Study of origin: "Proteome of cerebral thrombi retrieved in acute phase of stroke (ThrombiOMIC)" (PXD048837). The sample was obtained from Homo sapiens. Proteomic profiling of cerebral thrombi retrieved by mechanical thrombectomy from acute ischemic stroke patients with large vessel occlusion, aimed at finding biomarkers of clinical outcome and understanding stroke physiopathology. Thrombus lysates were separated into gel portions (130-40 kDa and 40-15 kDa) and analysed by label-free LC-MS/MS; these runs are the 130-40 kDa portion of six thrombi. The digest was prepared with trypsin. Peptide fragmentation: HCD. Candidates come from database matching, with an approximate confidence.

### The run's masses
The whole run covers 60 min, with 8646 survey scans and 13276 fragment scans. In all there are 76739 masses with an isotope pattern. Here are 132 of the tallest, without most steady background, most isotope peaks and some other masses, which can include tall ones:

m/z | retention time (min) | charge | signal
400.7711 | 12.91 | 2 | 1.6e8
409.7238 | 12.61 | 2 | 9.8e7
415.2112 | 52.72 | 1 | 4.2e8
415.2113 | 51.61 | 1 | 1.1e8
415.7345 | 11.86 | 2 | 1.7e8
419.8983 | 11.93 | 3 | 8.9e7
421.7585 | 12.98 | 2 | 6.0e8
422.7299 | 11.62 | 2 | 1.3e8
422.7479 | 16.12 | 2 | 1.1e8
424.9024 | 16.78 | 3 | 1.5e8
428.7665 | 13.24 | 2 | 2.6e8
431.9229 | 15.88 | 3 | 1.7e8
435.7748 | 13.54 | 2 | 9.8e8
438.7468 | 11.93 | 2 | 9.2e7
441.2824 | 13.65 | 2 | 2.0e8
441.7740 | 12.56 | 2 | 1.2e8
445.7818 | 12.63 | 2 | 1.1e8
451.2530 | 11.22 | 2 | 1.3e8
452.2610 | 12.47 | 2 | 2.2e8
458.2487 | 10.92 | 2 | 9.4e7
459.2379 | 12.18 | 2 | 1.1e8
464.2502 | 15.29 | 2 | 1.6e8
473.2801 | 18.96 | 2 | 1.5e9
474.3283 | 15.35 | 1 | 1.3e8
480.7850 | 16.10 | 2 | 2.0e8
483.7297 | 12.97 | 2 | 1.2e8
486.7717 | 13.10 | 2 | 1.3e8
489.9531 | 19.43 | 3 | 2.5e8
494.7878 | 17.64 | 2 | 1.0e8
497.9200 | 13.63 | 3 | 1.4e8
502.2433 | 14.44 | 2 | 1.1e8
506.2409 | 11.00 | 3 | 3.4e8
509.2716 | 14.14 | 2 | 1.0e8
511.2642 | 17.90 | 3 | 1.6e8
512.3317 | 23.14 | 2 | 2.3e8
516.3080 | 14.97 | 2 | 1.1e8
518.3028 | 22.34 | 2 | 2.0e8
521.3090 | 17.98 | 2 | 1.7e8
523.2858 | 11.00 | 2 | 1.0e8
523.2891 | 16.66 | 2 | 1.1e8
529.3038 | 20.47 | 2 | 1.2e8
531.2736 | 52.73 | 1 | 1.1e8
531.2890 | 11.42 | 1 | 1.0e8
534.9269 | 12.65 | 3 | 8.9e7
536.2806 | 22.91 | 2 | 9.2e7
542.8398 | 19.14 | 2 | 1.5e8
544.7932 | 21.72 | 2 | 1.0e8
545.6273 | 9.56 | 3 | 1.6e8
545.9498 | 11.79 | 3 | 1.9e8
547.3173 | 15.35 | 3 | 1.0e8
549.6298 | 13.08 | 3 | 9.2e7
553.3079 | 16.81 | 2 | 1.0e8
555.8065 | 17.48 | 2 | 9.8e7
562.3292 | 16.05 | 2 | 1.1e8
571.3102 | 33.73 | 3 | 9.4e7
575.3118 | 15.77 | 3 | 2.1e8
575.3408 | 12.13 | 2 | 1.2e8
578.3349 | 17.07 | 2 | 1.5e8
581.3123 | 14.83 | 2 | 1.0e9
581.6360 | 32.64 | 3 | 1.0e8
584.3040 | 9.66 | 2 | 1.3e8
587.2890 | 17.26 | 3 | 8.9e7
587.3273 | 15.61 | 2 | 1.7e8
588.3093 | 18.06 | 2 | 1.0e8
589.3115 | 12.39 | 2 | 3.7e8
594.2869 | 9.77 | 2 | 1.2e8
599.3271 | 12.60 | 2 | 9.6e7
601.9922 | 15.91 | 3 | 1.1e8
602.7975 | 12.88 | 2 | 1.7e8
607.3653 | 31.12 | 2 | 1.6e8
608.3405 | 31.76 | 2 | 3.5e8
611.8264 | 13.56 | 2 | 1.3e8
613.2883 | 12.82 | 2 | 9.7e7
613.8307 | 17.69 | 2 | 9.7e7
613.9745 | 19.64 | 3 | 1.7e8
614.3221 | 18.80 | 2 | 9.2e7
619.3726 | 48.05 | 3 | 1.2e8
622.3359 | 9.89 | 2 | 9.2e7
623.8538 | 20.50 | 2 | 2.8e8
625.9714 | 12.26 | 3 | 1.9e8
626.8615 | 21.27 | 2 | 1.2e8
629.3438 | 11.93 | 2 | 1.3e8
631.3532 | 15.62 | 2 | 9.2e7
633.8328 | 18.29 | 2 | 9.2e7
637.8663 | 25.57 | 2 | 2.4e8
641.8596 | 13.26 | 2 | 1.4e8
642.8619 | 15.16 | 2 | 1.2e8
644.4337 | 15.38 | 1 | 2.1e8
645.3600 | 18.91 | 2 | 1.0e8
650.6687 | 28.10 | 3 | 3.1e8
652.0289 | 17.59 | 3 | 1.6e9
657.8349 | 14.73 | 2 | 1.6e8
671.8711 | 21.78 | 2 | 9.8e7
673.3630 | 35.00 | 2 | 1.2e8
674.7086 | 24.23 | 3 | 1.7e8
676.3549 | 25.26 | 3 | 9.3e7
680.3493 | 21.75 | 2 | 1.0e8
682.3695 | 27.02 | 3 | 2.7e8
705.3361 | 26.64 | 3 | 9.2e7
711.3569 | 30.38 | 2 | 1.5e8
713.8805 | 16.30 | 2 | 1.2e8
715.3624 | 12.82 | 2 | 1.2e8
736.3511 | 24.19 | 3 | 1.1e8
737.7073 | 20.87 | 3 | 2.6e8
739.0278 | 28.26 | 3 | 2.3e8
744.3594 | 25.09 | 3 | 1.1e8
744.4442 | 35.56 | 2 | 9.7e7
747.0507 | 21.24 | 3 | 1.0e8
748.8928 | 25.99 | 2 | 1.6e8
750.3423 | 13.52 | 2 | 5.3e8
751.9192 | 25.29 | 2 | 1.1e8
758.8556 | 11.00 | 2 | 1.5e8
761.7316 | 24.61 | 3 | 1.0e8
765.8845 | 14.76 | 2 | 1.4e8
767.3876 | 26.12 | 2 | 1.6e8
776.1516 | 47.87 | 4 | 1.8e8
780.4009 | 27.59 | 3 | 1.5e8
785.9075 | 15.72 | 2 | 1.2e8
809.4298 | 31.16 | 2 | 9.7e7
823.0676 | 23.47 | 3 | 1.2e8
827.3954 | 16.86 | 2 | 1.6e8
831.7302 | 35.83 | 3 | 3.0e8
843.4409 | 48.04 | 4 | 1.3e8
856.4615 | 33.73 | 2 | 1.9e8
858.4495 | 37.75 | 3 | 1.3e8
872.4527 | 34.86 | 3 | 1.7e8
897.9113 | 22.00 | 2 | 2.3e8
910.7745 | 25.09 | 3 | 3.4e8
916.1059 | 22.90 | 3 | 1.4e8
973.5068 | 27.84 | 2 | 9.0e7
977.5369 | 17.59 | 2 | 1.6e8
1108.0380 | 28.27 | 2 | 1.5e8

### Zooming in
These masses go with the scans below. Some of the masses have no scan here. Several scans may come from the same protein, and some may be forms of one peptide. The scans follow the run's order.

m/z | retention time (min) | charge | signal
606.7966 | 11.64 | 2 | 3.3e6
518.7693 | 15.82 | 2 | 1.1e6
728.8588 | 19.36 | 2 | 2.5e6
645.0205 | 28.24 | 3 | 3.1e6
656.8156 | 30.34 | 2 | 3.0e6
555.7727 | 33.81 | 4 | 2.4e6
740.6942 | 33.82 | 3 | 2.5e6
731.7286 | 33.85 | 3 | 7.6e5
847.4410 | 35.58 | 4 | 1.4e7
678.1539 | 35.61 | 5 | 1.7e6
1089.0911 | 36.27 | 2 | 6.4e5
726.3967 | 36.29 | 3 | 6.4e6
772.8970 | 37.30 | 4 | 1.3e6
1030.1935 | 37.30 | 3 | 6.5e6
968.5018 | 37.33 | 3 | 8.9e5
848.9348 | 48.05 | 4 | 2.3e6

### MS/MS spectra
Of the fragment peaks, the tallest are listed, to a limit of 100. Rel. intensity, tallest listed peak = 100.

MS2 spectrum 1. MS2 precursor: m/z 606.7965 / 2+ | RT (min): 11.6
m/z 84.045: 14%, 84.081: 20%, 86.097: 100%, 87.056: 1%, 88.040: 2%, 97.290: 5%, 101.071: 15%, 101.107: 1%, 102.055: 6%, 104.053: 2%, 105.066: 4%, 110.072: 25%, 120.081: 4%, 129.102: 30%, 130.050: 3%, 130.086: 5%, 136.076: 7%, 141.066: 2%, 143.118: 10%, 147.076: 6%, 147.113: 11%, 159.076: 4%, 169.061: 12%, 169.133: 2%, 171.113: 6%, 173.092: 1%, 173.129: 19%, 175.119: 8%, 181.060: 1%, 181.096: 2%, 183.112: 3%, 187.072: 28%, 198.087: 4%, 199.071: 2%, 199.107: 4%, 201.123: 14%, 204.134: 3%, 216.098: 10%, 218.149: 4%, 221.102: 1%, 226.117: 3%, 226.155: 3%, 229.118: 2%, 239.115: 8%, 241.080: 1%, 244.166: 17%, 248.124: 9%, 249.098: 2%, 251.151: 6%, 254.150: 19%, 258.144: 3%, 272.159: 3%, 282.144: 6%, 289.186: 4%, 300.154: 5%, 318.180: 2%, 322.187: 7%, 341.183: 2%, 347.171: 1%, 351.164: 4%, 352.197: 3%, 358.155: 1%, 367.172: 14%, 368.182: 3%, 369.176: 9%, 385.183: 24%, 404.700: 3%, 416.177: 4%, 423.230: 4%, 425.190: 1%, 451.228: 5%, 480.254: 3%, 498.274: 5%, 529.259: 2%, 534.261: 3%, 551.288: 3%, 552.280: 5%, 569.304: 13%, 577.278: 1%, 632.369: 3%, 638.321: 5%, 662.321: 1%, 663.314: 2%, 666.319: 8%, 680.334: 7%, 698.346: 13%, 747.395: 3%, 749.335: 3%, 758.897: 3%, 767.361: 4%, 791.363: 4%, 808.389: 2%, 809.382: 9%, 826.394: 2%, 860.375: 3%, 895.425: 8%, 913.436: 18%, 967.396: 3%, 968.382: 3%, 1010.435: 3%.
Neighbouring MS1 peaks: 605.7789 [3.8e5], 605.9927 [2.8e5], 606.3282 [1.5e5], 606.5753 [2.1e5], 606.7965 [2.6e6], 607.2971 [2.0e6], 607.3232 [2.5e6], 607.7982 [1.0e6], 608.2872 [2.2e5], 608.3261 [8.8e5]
Top candidate: EGISQEALHTQ (confidence 0.99)
Protein: Talin-1 (TLN1, Q9Y490)
Identified fragments: imm(E-H2O) at 84.045, imm(L/I) at 86.097, imm(Q) at 101.071, a1 at 102.055, imm(H) at 110.072, y1-NH3 at 130.050, internal GI-CO at 143.118, y1 at 147.076, a2 at 159.076, b2-H2O at 169.061, internal GI at 171.113, internal IS-CO at 173.129, internal IS-H2O at 183.112, b2 at 187.072, internal SQ-H2O at 198.087, internal IS at 201.123, internal SQ at 216.098, internal HT-H2O at 221.102, internal HT at 239.115, y2 at 248.124, internal LH at 251.151, internal GIS at 258.144, a3 at 272.159, b3-H2O at 282.144, b3 at 300.154, internal ALH at 322.187, internal LHT at 352.197, y3-H2O at 367.172, b4-H2O at 369.176, y3 at 385.183, y7-H2O++ at 404.700, internal SQEA at 416.177, internal EALH at 451.228, y4-H2O at 480.254, y5-H2O at 551.288, y5-NH3 at 552.280, y5 at 569.304, y6-H2O at 680.334, y6 at 698.346, y7-H2O at 808.389, y7-NH3 at 809.382, y8-H2O at 895.425, y8 at 913.436

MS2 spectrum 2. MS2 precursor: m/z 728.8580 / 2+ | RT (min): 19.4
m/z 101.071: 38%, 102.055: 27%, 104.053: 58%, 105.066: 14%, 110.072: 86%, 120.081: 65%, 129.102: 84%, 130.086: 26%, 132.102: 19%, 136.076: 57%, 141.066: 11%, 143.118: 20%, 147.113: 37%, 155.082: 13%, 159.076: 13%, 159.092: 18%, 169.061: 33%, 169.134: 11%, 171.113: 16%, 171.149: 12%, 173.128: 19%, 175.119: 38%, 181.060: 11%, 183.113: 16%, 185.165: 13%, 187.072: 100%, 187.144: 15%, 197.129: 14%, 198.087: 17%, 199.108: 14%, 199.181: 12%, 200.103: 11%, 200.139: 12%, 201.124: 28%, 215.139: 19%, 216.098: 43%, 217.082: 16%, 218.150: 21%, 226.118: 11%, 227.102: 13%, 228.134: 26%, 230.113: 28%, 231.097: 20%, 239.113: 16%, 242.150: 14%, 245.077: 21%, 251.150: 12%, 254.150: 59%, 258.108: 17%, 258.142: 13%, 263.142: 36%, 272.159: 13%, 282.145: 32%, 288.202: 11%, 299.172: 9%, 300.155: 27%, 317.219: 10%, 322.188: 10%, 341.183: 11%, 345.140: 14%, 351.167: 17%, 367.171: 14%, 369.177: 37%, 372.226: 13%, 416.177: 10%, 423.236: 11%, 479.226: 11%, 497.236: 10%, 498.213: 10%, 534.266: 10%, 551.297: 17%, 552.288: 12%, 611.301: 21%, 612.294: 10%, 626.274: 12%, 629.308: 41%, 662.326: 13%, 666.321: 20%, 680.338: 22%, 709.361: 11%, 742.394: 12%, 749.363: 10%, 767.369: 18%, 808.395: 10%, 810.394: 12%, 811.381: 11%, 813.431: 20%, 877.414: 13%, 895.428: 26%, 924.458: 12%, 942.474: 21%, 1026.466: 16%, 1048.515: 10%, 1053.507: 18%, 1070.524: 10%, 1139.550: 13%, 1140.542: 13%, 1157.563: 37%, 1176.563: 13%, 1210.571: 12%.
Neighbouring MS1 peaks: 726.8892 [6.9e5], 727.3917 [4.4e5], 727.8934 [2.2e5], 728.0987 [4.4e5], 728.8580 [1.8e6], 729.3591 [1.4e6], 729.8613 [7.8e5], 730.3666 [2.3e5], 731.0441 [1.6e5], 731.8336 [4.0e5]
Relative to scan 1, the neutral mass is about 244.12 Da heavier. Shared peaks include that scan's b2 and b3. Moved by the same mass: that scan's y3 to 629.308 (y5 here), y5 to 813.431 (y7 here), y6 to 942.474 (y8 here), y8 to 1157.563 (y10 here).
Top candidate: EGISQEALHTQML (confidence 0.99)
Protein: Talin-1 (TLN1, Q9Y490)
Identified fragments: imm(Q) at 101.071, a1 at 102.055, imm(M) at 104.053, imm(H) at 110.072, y1 at 132.102, a2 at 159.076, b2-H2O at 169.061, b2 at 187.072, y2 at 263.142, a3 at 272.159, b3-H2O at 282.145, b3 at 300.155, internal ALH at 322.188, internal SQE at 345.140, internal HTQ at 367.171, b4-H2O at 369.177, internal SQEA at 416.177, internal ALHT at 423.236, b5-H2O at 497.236, internal HTQM at 498.213, y5-H2O at 611.301, b6-H2O at 626.274, y5 at 629.308, y6 at 742.394, b8-H2O at 810.394, b8-NH3 at 811.381, y7 at 813.431, y8-H2O at 924.458, y8 at 942.474, b10-H2O at 1048.515, y9-NH3 at 1053.507, y9 at 1070.524, y10-H2O at 1139.550, y10-NH3 at 1140.542, y10 at 1157.563, b11-H2O at 1176.563

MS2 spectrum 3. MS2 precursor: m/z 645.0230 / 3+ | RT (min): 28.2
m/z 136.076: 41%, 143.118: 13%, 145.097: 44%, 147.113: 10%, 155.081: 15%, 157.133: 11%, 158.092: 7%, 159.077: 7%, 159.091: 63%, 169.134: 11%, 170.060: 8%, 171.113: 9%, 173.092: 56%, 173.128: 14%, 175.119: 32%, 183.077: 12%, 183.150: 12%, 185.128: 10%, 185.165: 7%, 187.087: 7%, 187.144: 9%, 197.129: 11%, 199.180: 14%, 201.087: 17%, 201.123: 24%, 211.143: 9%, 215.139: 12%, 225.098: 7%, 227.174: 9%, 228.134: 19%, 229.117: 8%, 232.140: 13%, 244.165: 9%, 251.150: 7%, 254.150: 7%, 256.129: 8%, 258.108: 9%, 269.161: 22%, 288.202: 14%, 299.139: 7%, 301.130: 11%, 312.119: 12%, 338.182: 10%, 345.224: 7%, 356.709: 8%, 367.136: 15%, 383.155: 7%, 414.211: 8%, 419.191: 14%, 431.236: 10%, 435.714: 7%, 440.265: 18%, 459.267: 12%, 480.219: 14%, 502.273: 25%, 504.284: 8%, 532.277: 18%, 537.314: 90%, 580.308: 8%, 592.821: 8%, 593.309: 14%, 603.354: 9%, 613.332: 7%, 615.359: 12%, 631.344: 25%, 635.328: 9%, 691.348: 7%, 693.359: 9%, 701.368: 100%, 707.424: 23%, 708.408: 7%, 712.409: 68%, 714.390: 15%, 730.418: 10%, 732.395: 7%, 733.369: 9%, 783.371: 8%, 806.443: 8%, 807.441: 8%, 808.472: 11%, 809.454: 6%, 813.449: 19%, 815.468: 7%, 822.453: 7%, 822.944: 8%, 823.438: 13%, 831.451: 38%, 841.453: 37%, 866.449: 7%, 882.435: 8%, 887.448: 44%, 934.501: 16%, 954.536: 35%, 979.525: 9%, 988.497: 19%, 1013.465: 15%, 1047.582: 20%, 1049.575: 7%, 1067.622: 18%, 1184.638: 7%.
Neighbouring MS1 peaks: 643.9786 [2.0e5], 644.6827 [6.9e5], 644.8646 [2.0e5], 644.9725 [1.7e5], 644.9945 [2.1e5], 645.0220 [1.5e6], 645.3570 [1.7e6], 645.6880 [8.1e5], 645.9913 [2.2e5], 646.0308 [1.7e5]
Top candidate: TAVQEISHLIEPLANAAR (confidence 0.99)
Protein: Talin-1 (TLN1, Q9Y490)
Identified fragments: a2 at 145.097, b2-H2O at 155.081, y1-NH3 at 158.092, b2 at 173.092, y1 at 175.119, a3 at 244.165, b3-H2O at 254.150, internal ISH at 338.182, y7++ at 356.709, y4-NH3 at 414.211, y4 at 431.236, y5 at 502.273, y6 at 615.359, y7 at 712.409, y15-H2O++ at 822.453, y15-NH3++ at 822.944, y8-H2O at 823.438, y15++ at 831.451, y8 at 841.453, y9 at 954.536, b9 at 979.525, y10 at 1067.622

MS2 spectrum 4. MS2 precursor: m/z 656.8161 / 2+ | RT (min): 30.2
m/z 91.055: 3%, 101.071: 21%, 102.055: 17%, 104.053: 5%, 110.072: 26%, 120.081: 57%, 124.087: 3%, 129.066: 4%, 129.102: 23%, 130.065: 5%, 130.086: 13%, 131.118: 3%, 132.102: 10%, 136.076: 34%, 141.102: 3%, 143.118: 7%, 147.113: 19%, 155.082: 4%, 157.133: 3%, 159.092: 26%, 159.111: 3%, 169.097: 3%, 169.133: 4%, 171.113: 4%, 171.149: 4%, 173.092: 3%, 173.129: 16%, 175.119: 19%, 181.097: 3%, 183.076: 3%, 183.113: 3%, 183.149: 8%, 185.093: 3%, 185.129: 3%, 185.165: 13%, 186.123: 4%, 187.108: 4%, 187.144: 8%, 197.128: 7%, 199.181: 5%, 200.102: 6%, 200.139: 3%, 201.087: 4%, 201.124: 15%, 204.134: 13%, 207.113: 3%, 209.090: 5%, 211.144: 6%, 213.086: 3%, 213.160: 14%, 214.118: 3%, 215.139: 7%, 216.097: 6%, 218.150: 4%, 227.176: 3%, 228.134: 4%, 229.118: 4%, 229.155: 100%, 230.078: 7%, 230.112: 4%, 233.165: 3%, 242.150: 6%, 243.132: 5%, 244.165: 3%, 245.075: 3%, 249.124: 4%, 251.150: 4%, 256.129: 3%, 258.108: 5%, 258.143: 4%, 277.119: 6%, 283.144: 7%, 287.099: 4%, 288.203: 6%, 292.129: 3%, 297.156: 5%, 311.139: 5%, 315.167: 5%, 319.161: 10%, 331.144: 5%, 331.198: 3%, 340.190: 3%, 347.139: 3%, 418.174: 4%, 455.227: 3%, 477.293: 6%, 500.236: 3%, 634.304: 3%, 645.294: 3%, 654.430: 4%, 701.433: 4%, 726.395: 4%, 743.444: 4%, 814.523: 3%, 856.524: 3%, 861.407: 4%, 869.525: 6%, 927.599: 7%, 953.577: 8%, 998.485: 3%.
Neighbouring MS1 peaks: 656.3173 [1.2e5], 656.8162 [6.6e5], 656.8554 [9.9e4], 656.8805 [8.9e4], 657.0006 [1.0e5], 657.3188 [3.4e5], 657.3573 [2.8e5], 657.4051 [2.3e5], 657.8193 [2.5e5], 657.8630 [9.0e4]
Top candidate: VSQMAQYFEPL (confidence 0.98)
Protein: Talin-1 (TLN1, Q9Y490)
Identified fragments: imm(Q) at 101.071, imm(E) at 102.055, imm(M) at 104.053, imm(F) at 120.081, y1 at 132.102, imm(Y) at 136.076, a2 at 159.111, b2-H2O at 169.097, b2 at 187.108, y2-H2O at 211.144, y2 at 229.155, b3-H2O at 297.156, b3 at 315.167, internal QMA at 331.144, y3-H2O at 340.190, internal SQM at 347.139, internal SQMA at 418.174

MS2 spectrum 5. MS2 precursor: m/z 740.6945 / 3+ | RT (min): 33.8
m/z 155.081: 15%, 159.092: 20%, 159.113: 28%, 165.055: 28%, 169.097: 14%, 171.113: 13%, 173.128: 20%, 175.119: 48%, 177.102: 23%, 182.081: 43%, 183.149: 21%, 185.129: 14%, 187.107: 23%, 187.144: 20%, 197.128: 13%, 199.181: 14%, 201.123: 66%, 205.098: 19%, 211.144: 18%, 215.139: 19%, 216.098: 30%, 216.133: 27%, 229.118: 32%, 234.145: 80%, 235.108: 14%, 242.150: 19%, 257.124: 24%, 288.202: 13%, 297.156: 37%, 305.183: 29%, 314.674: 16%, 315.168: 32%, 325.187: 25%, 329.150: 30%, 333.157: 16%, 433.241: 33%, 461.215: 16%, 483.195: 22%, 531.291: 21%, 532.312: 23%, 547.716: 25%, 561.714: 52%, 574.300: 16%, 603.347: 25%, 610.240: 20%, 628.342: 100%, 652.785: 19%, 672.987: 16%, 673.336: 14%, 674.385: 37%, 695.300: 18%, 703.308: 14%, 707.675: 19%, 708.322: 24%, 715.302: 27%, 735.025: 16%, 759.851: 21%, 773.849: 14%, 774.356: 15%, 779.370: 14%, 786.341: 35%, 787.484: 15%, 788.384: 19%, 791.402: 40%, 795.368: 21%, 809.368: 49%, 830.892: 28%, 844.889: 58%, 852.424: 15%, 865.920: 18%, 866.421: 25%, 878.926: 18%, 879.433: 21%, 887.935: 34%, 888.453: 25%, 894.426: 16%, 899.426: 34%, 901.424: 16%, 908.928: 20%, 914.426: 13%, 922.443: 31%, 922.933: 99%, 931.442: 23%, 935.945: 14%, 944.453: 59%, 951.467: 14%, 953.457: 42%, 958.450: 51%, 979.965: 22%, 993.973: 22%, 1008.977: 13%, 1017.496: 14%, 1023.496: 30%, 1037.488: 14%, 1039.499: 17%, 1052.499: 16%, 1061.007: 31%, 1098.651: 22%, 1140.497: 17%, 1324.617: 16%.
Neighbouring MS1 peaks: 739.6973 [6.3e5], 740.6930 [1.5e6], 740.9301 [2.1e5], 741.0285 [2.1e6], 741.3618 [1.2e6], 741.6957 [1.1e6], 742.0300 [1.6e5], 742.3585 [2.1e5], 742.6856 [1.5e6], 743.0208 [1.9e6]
Top candidate: VSQMAQYFEPLTLAAVGAASK, carrying a calcium ion in place of two protons (+37.947 Da) at an undetermined site (confidence 0.90)
Protein: Talin-1 (TLN1, Q9Y490)
Identified fragments: a2 at 159.113, b2-H2O at 169.097, b2 at 187.107, y2-H2O at 216.133, y2 at 234.145, internal AAV at 242.150, b3-H2O at 297.156, y3 at 305.183, b3 at 315.168, y5 at 433.241, y6 at 532.312, y7 at 603.347, y8 at 674.385, y20+++ at 707.675, precursor-NH3+++ at 735.025, y15++ at 788.384, y16++ at 852.424, y17-H2O++ at 878.926, y17-NH3++ at 879.433, y17++ at 887.935, y18-H2O++ at 944.453, y18++ at 953.457, y19-NH3++ at 1008.977, y19++ at 1017.496, y20-NH3++ at 1052.499, y20++ at 1061.007, y12 at 1098.651

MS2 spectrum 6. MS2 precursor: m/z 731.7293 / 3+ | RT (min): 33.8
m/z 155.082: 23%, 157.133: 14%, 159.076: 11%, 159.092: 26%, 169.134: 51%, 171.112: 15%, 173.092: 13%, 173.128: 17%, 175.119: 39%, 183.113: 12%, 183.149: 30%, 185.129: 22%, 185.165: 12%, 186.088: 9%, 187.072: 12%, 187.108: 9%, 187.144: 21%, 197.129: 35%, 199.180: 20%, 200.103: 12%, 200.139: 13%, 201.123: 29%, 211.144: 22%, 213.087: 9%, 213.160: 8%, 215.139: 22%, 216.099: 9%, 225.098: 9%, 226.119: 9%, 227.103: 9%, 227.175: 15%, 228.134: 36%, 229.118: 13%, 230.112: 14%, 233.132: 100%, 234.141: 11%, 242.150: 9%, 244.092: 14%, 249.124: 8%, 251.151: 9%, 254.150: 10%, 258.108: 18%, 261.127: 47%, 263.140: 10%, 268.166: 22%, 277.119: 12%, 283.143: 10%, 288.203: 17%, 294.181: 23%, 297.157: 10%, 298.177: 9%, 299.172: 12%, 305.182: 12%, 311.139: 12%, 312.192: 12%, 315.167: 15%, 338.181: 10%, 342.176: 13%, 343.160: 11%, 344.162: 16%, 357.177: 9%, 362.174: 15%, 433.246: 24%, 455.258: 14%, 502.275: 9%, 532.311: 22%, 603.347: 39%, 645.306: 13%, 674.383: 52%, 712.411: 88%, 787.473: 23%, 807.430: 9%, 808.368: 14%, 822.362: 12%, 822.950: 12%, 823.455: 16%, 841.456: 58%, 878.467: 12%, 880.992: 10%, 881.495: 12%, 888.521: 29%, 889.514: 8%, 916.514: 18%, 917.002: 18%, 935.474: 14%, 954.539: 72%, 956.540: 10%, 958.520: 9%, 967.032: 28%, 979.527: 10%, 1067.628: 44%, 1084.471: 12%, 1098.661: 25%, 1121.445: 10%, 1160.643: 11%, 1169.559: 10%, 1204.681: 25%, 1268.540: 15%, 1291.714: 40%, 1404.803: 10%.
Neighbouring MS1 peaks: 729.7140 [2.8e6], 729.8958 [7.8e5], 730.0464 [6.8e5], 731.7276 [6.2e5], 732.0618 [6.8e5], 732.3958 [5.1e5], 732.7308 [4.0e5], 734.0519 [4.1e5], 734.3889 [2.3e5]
Relative to scan 3, this peptide measures about 260.12 Da heavier. Shared peaks include that scan's y1, y5, y7, y8, y9 and y10.
Top candidate: M[+15.9949]LTAVQEISHLIEPLANAAR (confidence 0.99)
Protein: Talin-1 (TLN1, Q9Y490)
Identified fragments: y1 at 175.119, b2-CH4SO at 197.129, a2 at 233.132, b2 at 261.127, b3-CH4SO at 298.177, internal AVQ at 299.172, internal ISH at 338.181, b3-H2O at 344.162, internal VQE at 357.177, b3 at 362.174, y5 at 502.275, y7 at 712.411, y15-NH3++ at 822.950, y15-NH3++ isotope at 823.455, y8 at 841.456, y16++ at 880.992, y16++ isotope at 881.495, y17++ at 916.514, y9 at 954.539, y18-NH3++ at 958.520, y18++ at 967.032, y10 at 1067.628, y11 at 1204.681, y12 at 1291.714, y13 at 1404.803

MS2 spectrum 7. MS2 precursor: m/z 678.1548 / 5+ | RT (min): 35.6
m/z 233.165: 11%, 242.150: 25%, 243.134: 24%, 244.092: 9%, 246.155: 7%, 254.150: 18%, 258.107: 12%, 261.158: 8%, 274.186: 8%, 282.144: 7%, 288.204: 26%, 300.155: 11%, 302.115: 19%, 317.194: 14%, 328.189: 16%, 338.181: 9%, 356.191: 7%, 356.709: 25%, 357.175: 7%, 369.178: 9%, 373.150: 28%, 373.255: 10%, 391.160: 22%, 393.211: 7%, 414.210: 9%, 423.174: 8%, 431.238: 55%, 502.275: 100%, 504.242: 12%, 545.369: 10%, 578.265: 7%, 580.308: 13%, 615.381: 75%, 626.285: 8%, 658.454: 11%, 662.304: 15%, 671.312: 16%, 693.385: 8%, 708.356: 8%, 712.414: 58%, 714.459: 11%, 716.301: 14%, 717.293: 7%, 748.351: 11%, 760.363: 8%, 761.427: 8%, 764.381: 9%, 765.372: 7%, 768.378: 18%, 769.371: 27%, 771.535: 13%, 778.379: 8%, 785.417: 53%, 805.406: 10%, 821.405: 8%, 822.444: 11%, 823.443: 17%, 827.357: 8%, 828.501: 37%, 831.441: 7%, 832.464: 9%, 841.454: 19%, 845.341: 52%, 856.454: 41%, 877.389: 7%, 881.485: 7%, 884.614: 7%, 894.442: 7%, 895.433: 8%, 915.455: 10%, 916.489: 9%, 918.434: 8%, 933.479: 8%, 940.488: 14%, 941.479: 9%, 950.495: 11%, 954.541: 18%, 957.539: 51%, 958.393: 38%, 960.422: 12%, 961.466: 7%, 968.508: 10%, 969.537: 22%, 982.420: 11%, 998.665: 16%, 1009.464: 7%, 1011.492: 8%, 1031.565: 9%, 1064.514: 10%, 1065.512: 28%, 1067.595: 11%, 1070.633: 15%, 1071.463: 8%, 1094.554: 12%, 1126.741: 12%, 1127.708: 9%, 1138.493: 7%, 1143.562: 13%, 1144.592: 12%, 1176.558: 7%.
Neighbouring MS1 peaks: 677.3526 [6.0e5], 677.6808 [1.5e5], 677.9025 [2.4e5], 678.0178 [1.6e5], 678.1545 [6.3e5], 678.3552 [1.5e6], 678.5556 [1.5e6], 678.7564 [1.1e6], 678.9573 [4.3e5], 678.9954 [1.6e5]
Against scan 6, the neutral mass is about 1193.57 Da heavier. Shared peaks include scan 6's y5, y7, y8 and y9.
Top candidate: EGISQEALHTQM[+15.9949]LTAVQEISHLIEPLANAAR (confidence 0.90)
Protein: Talin-1 (TLN1, Q9Y490)
Identified fragments: y2 at 246.155, b3-H2O at 282.144, b3 at 300.155, y3 at 317.194, internal ISH at 338.181, y7++ at 356.709, internal VQE at 357.175, b4-H2O at 369.178, y4-NH3 at 414.210, y4 at 431.238, y5 at 502.275, b6-H2O at 626.285, b12-H2O++ at 662.304, b12++ at 671.312, y7 at 712.414, b14-H2O++ at 769.371, b14++ at 778.379, y15-H2O++ at 822.444, y8-H2O at 823.443, y15++ at 831.441, y8 at 841.454, y17++ at 916.489, y9 at 954.541, b11-H2O at 1176.558
Another precursor seems to contribute: GHYTEGAELIENVLEVVR, charge 3, m/z 676.69; its peaks: y2 at 274.186, y3 at 373.255, y5 at 615.381, b7 at 716.301, b8 at 845.341, y8 at 957.539

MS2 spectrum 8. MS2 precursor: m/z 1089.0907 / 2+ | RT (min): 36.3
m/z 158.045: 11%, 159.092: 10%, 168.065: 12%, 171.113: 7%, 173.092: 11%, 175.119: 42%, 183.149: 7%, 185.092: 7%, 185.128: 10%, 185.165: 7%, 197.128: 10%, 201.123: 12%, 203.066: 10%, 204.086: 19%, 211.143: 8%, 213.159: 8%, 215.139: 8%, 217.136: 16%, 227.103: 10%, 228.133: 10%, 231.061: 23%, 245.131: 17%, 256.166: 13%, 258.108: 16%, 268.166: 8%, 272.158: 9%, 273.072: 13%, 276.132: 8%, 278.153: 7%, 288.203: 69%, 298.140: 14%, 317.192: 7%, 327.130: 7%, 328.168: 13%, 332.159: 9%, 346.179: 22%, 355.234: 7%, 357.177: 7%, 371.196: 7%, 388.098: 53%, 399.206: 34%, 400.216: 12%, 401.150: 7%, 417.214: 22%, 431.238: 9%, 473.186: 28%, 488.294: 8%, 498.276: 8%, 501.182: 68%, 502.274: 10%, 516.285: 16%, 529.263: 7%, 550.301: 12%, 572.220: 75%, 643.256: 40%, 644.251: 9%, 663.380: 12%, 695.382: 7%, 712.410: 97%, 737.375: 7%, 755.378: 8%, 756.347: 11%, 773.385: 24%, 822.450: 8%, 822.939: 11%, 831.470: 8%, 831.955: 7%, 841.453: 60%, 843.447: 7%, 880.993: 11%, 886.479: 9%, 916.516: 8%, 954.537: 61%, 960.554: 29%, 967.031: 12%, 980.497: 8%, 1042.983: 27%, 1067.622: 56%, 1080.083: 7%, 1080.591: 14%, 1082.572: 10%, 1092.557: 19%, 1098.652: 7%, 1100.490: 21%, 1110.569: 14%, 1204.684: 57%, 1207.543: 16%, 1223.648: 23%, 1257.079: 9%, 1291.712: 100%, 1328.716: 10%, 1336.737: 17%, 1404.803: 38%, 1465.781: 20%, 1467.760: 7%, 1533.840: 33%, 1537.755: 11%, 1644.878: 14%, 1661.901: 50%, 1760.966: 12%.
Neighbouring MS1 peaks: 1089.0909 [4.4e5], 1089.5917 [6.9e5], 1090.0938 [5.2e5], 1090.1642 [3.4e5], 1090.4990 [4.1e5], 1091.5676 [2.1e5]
Relative to scan 6, this peptide measures about 16.00 Da lighter. Shared peaks include that scan's y9, y10, y11, y12, y13, y16++, y17++ and y18++. Shifted by that mass: scan 6's b2 to 245.131, b3 to 346.179.
Top candidate: MLTAVQEISHLIEPLANAAR (confidence 0.99)
Protein: Talin-1 (TLN1, Q9Y490)
Identified fragments: internal AV at 171.113, internal TA at 173.092, y1 at 175.119, internal PL-CO at 183.149, internal LA at 185.128, internal LT-H2O at 197.128, internal IS at 201.123, internal PL at 211.143, internal LT at 215.139, a2 at 217.136, internal EP at 227.103, internal VQ at 228.133, b2 at 245.131, internal QE at 258.108, y3 at 317.192, b3-H2O at 328.168, b3 at 346.179, internal VQE at 357.177, internal QEI at 371.196, b4-H2O at 399.206, internal TAVQ at 400.216, b4 at 417.214, y4 at 431.238, a5 at 488.294, b5-H2O at 498.276, y5 at 502.274, b5 at 516.285, y7-NH3 at 695.382, y7 at 712.410, b7-H2O at 755.378, b7 at 773.385, y15-H2O++ at 822.450, y15-NH3++ at 822.939, y8 at 841.453, y16++ at 880.993, b8 at 886.479, y17++ at 916.516, y9 at 954.537, y18++ at 967.031, y10 at 1067.622, precursor-H2O++ at 1080.083, precursor-NH3++ at 1080.591, a10 at 1082.572, b10-H2O at 1092.557, b10 at 1110.569, y11 at 1204.684, b11 at 1223.648, y12 at 1291.712, b12 at 1336.737, y13 at 1404.803, b13 at 1465.781, y14 at 1533.840, y15-NH3 at 1644.878, y15 at 1661.901, y16 at 1760.966

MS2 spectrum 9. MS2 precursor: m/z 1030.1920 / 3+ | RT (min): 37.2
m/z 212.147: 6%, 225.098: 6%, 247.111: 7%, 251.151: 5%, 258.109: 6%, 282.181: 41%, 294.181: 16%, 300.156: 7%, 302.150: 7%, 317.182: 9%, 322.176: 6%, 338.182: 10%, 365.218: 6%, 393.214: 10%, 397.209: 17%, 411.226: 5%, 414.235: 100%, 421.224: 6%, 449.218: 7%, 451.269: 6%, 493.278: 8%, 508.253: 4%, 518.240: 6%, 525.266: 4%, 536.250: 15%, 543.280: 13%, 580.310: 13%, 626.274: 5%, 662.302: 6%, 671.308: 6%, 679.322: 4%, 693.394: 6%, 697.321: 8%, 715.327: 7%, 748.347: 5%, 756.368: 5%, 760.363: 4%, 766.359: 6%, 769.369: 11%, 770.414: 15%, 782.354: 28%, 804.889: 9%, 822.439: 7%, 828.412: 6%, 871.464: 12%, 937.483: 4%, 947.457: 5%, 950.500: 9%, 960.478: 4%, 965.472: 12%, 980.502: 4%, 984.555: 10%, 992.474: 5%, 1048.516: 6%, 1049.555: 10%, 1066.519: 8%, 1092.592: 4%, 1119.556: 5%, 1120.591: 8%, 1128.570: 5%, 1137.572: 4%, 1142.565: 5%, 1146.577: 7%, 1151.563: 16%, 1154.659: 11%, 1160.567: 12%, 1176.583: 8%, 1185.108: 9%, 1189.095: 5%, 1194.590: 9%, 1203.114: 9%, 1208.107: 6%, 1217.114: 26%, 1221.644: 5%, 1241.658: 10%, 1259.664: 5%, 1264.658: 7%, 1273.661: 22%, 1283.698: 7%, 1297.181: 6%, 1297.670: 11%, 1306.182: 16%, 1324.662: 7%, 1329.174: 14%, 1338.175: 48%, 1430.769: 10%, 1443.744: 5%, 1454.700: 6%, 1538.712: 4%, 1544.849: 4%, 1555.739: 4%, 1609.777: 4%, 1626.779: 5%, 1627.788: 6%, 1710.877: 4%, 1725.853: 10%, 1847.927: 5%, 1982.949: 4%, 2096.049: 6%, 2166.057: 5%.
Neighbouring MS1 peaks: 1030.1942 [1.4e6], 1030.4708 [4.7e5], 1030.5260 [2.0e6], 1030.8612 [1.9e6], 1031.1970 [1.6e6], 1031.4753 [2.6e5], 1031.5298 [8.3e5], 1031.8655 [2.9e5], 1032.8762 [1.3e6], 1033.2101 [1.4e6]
Against scan 7, this peptide measures about 298.18 Da lighter. Shared peaks include that scan's b3 and b12++. Moved by the same mass: that scan's y7 to 414.235 (y4 here), y8 to 543.280 (y5 here).
Top candidate: EGISQEALHTQM[+15.9949]LTAVQEISHLIEPLAN (confidence 0.99)
Protein: Talin-1 (TLN1, Q9Y490)
Identified fragments: internal SH at 225.098, internal LH at 251.151, internal QE at 258.109, internal PLA at 282.181, b3 at 300.156, y3 at 317.182, internal ISH at 338.182, y4-NH3 at 397.209, internal EPLA at 411.226, y4 at 414.235, internal ISHL at 451.269, internal HLIE at 493.278, y5-H2O at 525.266, y5 at 543.280, b6-H2O at 626.274, b12-H2O++ at 662.302, b12++ at 671.308, b7-H2O at 697.321, b7 at 715.327, b14-H2O++ at 769.369, b15-H2O++ at 804.889, b8 at 828.412, a9 at 937.483, b9-H2O at 947.457, b9 at 965.472, b19++ at 1048.516, b10 at 1066.519, b21-H2O++ at 1151.563, b21++ at 1160.567, b11 at 1194.590, b22-H2O++ at 1208.107, b22++ at 1217.114, b23-H2O++ at 1264.658, b23++ at 1273.661, b24-H2O++ at 1329.174, b24++ at 1338.175, b13 at 1454.700, b14-NH3 at 1538.712, b14 at 1555.739, b15 at 1626.779, b15 isotope at 1627.788, b16 at 1725.853, b18 at 1982.949, b19 at 2096.049, b20-NH3 at 2166.057

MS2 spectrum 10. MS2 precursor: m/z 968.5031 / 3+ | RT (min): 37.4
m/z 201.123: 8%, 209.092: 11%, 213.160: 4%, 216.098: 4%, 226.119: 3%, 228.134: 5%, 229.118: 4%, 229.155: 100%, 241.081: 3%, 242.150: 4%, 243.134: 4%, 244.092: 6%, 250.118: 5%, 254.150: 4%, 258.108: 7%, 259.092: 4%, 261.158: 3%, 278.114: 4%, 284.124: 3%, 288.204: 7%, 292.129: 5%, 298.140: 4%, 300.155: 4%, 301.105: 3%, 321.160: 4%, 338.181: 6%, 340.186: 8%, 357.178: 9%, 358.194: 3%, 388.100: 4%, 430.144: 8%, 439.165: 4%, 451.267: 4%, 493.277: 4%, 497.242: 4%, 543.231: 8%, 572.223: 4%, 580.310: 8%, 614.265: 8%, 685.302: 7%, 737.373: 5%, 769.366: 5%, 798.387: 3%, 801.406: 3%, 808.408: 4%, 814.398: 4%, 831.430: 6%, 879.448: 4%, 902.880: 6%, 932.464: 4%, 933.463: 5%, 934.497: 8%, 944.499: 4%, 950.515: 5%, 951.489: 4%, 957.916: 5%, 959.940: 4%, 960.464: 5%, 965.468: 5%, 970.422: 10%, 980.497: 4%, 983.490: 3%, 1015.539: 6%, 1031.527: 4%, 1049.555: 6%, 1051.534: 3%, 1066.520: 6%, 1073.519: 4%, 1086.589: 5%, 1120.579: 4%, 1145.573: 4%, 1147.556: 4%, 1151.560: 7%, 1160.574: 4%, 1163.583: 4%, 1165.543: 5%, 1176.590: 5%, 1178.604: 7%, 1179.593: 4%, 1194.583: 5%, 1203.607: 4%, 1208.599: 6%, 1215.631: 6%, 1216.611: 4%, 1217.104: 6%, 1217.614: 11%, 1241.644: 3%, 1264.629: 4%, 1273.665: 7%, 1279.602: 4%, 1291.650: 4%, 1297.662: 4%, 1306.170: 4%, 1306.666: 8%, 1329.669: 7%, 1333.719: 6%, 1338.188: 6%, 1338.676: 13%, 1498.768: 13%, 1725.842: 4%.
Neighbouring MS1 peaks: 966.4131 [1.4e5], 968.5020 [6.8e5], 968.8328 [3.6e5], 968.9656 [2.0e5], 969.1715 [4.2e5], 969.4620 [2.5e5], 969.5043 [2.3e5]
Relative to scan 9, this peptide measures about 185.07 Da lighter. The two peak together, so the shorter may have broken off the longer in the ion source. The peaks in common include scan 9's b9, b10, b11, b16, b21++, b22++, b23++ and b24++.
Top candidate: EGISQEALHTQM[+15.9949]LTAVQEISHLIEPL (confidence 0.55)
Protein: Talin-1 (TLN1, Q9Y490), if the peptide is right
Identified fragments: y2 at 229.155, b3 at 300.155, internal ISH at 338.181, y3-H2O at 340.186, internal VQE at 357.178, y3 at 358.194, internal ISHL at 451.267, internal HLIE at 493.277, b5-H2O at 497.242, b14-H2O++ at 769.366, b9 at 965.468, b10 at 1066.520, y19-NH3++ at 1086.589, b21-H2O++ at 1151.560, b21++ at 1160.574, b11 at 1194.583, b22-NH3++ at 1208.599, b22++ at 1217.104, b22++ isotope at 1217.614, b23-H2O++ at 1264.629, b23++ at 1273.665, b24-NH3++ at 1329.669, b24++ at 1338.188, b16 at 1725.842

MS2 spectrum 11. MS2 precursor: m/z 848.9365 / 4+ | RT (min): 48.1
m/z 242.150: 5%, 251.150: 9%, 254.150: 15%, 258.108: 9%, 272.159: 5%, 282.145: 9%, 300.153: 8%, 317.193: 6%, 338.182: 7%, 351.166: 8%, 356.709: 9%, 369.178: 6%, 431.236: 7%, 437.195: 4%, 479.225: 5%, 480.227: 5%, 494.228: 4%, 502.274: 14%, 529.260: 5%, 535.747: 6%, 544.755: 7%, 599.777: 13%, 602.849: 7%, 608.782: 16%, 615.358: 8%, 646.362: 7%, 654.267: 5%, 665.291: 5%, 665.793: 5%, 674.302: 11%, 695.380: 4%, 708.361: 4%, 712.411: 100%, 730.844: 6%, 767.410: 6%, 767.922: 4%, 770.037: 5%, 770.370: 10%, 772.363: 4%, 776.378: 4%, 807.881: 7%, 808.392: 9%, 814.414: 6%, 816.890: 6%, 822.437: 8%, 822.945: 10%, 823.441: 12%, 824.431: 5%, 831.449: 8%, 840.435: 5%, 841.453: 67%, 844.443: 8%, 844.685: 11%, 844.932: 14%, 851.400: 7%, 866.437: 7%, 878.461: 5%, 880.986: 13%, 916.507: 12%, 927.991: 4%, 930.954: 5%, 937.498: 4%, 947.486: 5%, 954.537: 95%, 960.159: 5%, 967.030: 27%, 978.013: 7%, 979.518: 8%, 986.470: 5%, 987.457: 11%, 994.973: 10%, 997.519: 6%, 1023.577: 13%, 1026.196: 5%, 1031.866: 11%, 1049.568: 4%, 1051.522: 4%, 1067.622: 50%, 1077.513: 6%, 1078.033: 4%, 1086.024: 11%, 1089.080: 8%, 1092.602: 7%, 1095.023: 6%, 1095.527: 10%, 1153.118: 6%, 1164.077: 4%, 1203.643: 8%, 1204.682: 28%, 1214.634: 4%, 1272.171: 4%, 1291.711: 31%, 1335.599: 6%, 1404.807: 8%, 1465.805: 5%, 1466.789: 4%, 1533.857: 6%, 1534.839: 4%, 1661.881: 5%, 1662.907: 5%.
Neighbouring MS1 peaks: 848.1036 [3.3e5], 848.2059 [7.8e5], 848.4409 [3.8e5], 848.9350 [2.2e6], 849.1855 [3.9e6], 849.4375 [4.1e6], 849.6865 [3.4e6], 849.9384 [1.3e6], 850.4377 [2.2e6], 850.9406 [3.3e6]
Against scan 7, this peptide measures about 5.98 Da heavier. The peaks in common include that scan's y4, y5, y7, y7++, y8, y9, y15++ and y17++. Moved by the same mass, divided by the ion's charge: scan 7's b12++ to 674.302.
Top candidate: EGISQEALHTQMLTAVQEISHLIEPLANAAR with a sodium ion in place of a proton (+21.982 Da); the site is not settled (confidence 0.90)
Protein: Talin-1 (TLN1, Q9Y490)
Identified fragments: internal LH at 251.150, internal QE at 258.108, a3 at 272.159, b3-H2O at 282.145, b3 at 300.153, y3 at 317.193, internal ISH at 338.182, y7++ at 356.709, b4-H2O at 369.178, y4 at 431.236, b9++ at 494.228, y5 at 502.274, b10-H2O++ at 535.747, b10++ at 544.755, b11-H2O++ at 599.777, y11++ at 602.849, b11++ at 608.782, y6 at 615.358, y12++ at 646.362, b12-H2O++ at 665.291, b12-NH3++ at 665.793, b12++ at 674.302, y7-NH3 at 695.380, y7 at 712.411, b13++ at 730.844, b14-H2O++ at 772.363, b15-H2O++ at 807.881, b15++ at 816.890, y15-H2O++ at 822.437, y15-NH3++ at 822.945, y8-H2O at 823.441, y8-NH3 at 824.431, y15++ at 831.449, y8 at 841.453, precursor-H2O++++ at 844.443, precursor-NH3++++ at 844.685, precursor-NH3++++ isotope at 844.932, y16++ at 880.986, y17++ at 916.507, y9-NH3 at 937.498, y9 at 954.537, y26+++ at 960.159, y18++ at 967.030, b18-NH3++ at 986.470, b9 at 987.457, b18++ at 994.973, y19++ at 1023.577, b28+++ at 1026.196, y28+++ at 1031.866, b19++ at 1051.522, y10 at 1067.622, b20-H2O++ at 1086.024, y20++ at 1089.080, b20++ at 1095.023, b20++ isotope at 1095.527, y21++ at 1153.118, y22++ at 1203.643, y11 at 1204.682, y23++ at 1272.171, y12 at 1291.711, y13 at 1404.807, y14 at 1533.857, y15 at 1661.881

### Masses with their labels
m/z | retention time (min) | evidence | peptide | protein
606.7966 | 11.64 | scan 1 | EGISQEALHTQ | TLN1
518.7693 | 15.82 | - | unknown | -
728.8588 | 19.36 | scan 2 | EGISQEALHTQML | TLN1
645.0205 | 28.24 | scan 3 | TAVQEISHLIEPLANAAR | TLN1
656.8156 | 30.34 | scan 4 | VSQMAQYFEPL | TLN1
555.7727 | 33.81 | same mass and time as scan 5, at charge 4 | VSQMAQYFEPLTLAAVGAASK + a calcium ion in place of two protons (+37.947 Da) (site open) | TLN1
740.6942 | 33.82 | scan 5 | VSQMAQYFEPLTLAAVGAASK plus a calcium ion in place of two protons (+37.947 Da), site not determined | TLN1
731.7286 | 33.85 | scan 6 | M[+15.9949]LTAVQEISHLIEPLANAAR | TLN1
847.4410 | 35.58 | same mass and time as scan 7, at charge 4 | EGISQEALHTQM[+15.9949]LTAVQEISHLIEPLANAAR | TLN1
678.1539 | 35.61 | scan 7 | EGISQEALHTQM[+15.9949]LTAVQEISHLIEPLANAAR | TLN1
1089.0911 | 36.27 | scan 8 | MLTAVQEISHLIEPLANAAR | TLN1
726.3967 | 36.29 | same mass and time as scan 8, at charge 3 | MLTAVQEISHLIEPLANAAR | TLN1
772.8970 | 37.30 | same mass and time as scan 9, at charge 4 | EGISQEALHTQM[+15.9949]LTAVQEISHLIEPLAN | TLN1
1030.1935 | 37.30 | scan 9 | EGISQEALHTQM[+15.9949]LTAVQEISHLIEPLAN | TLN1
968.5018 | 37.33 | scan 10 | EGISQEALHTQM[+15.9949]LTAVQEISHLIEPL (uncertain) | TLN1, if the peptide is right
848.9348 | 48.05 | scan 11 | EGISQEALHTQMLTAVQEISHLIEPLANAAR and a sodium ion in place of a proton (+21.982 Da), position not fixed by the fragments | TLN1

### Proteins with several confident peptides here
- Scans 1, 2, 3, 4, 5, 6, 7, 8, 9 and 11: 8 peptides of Talin-1 (TLN1, Q9Y490). These scans cover residues 1691-1721 and 1731-1751 of its 2541 residues. Scan 10 may belong here too.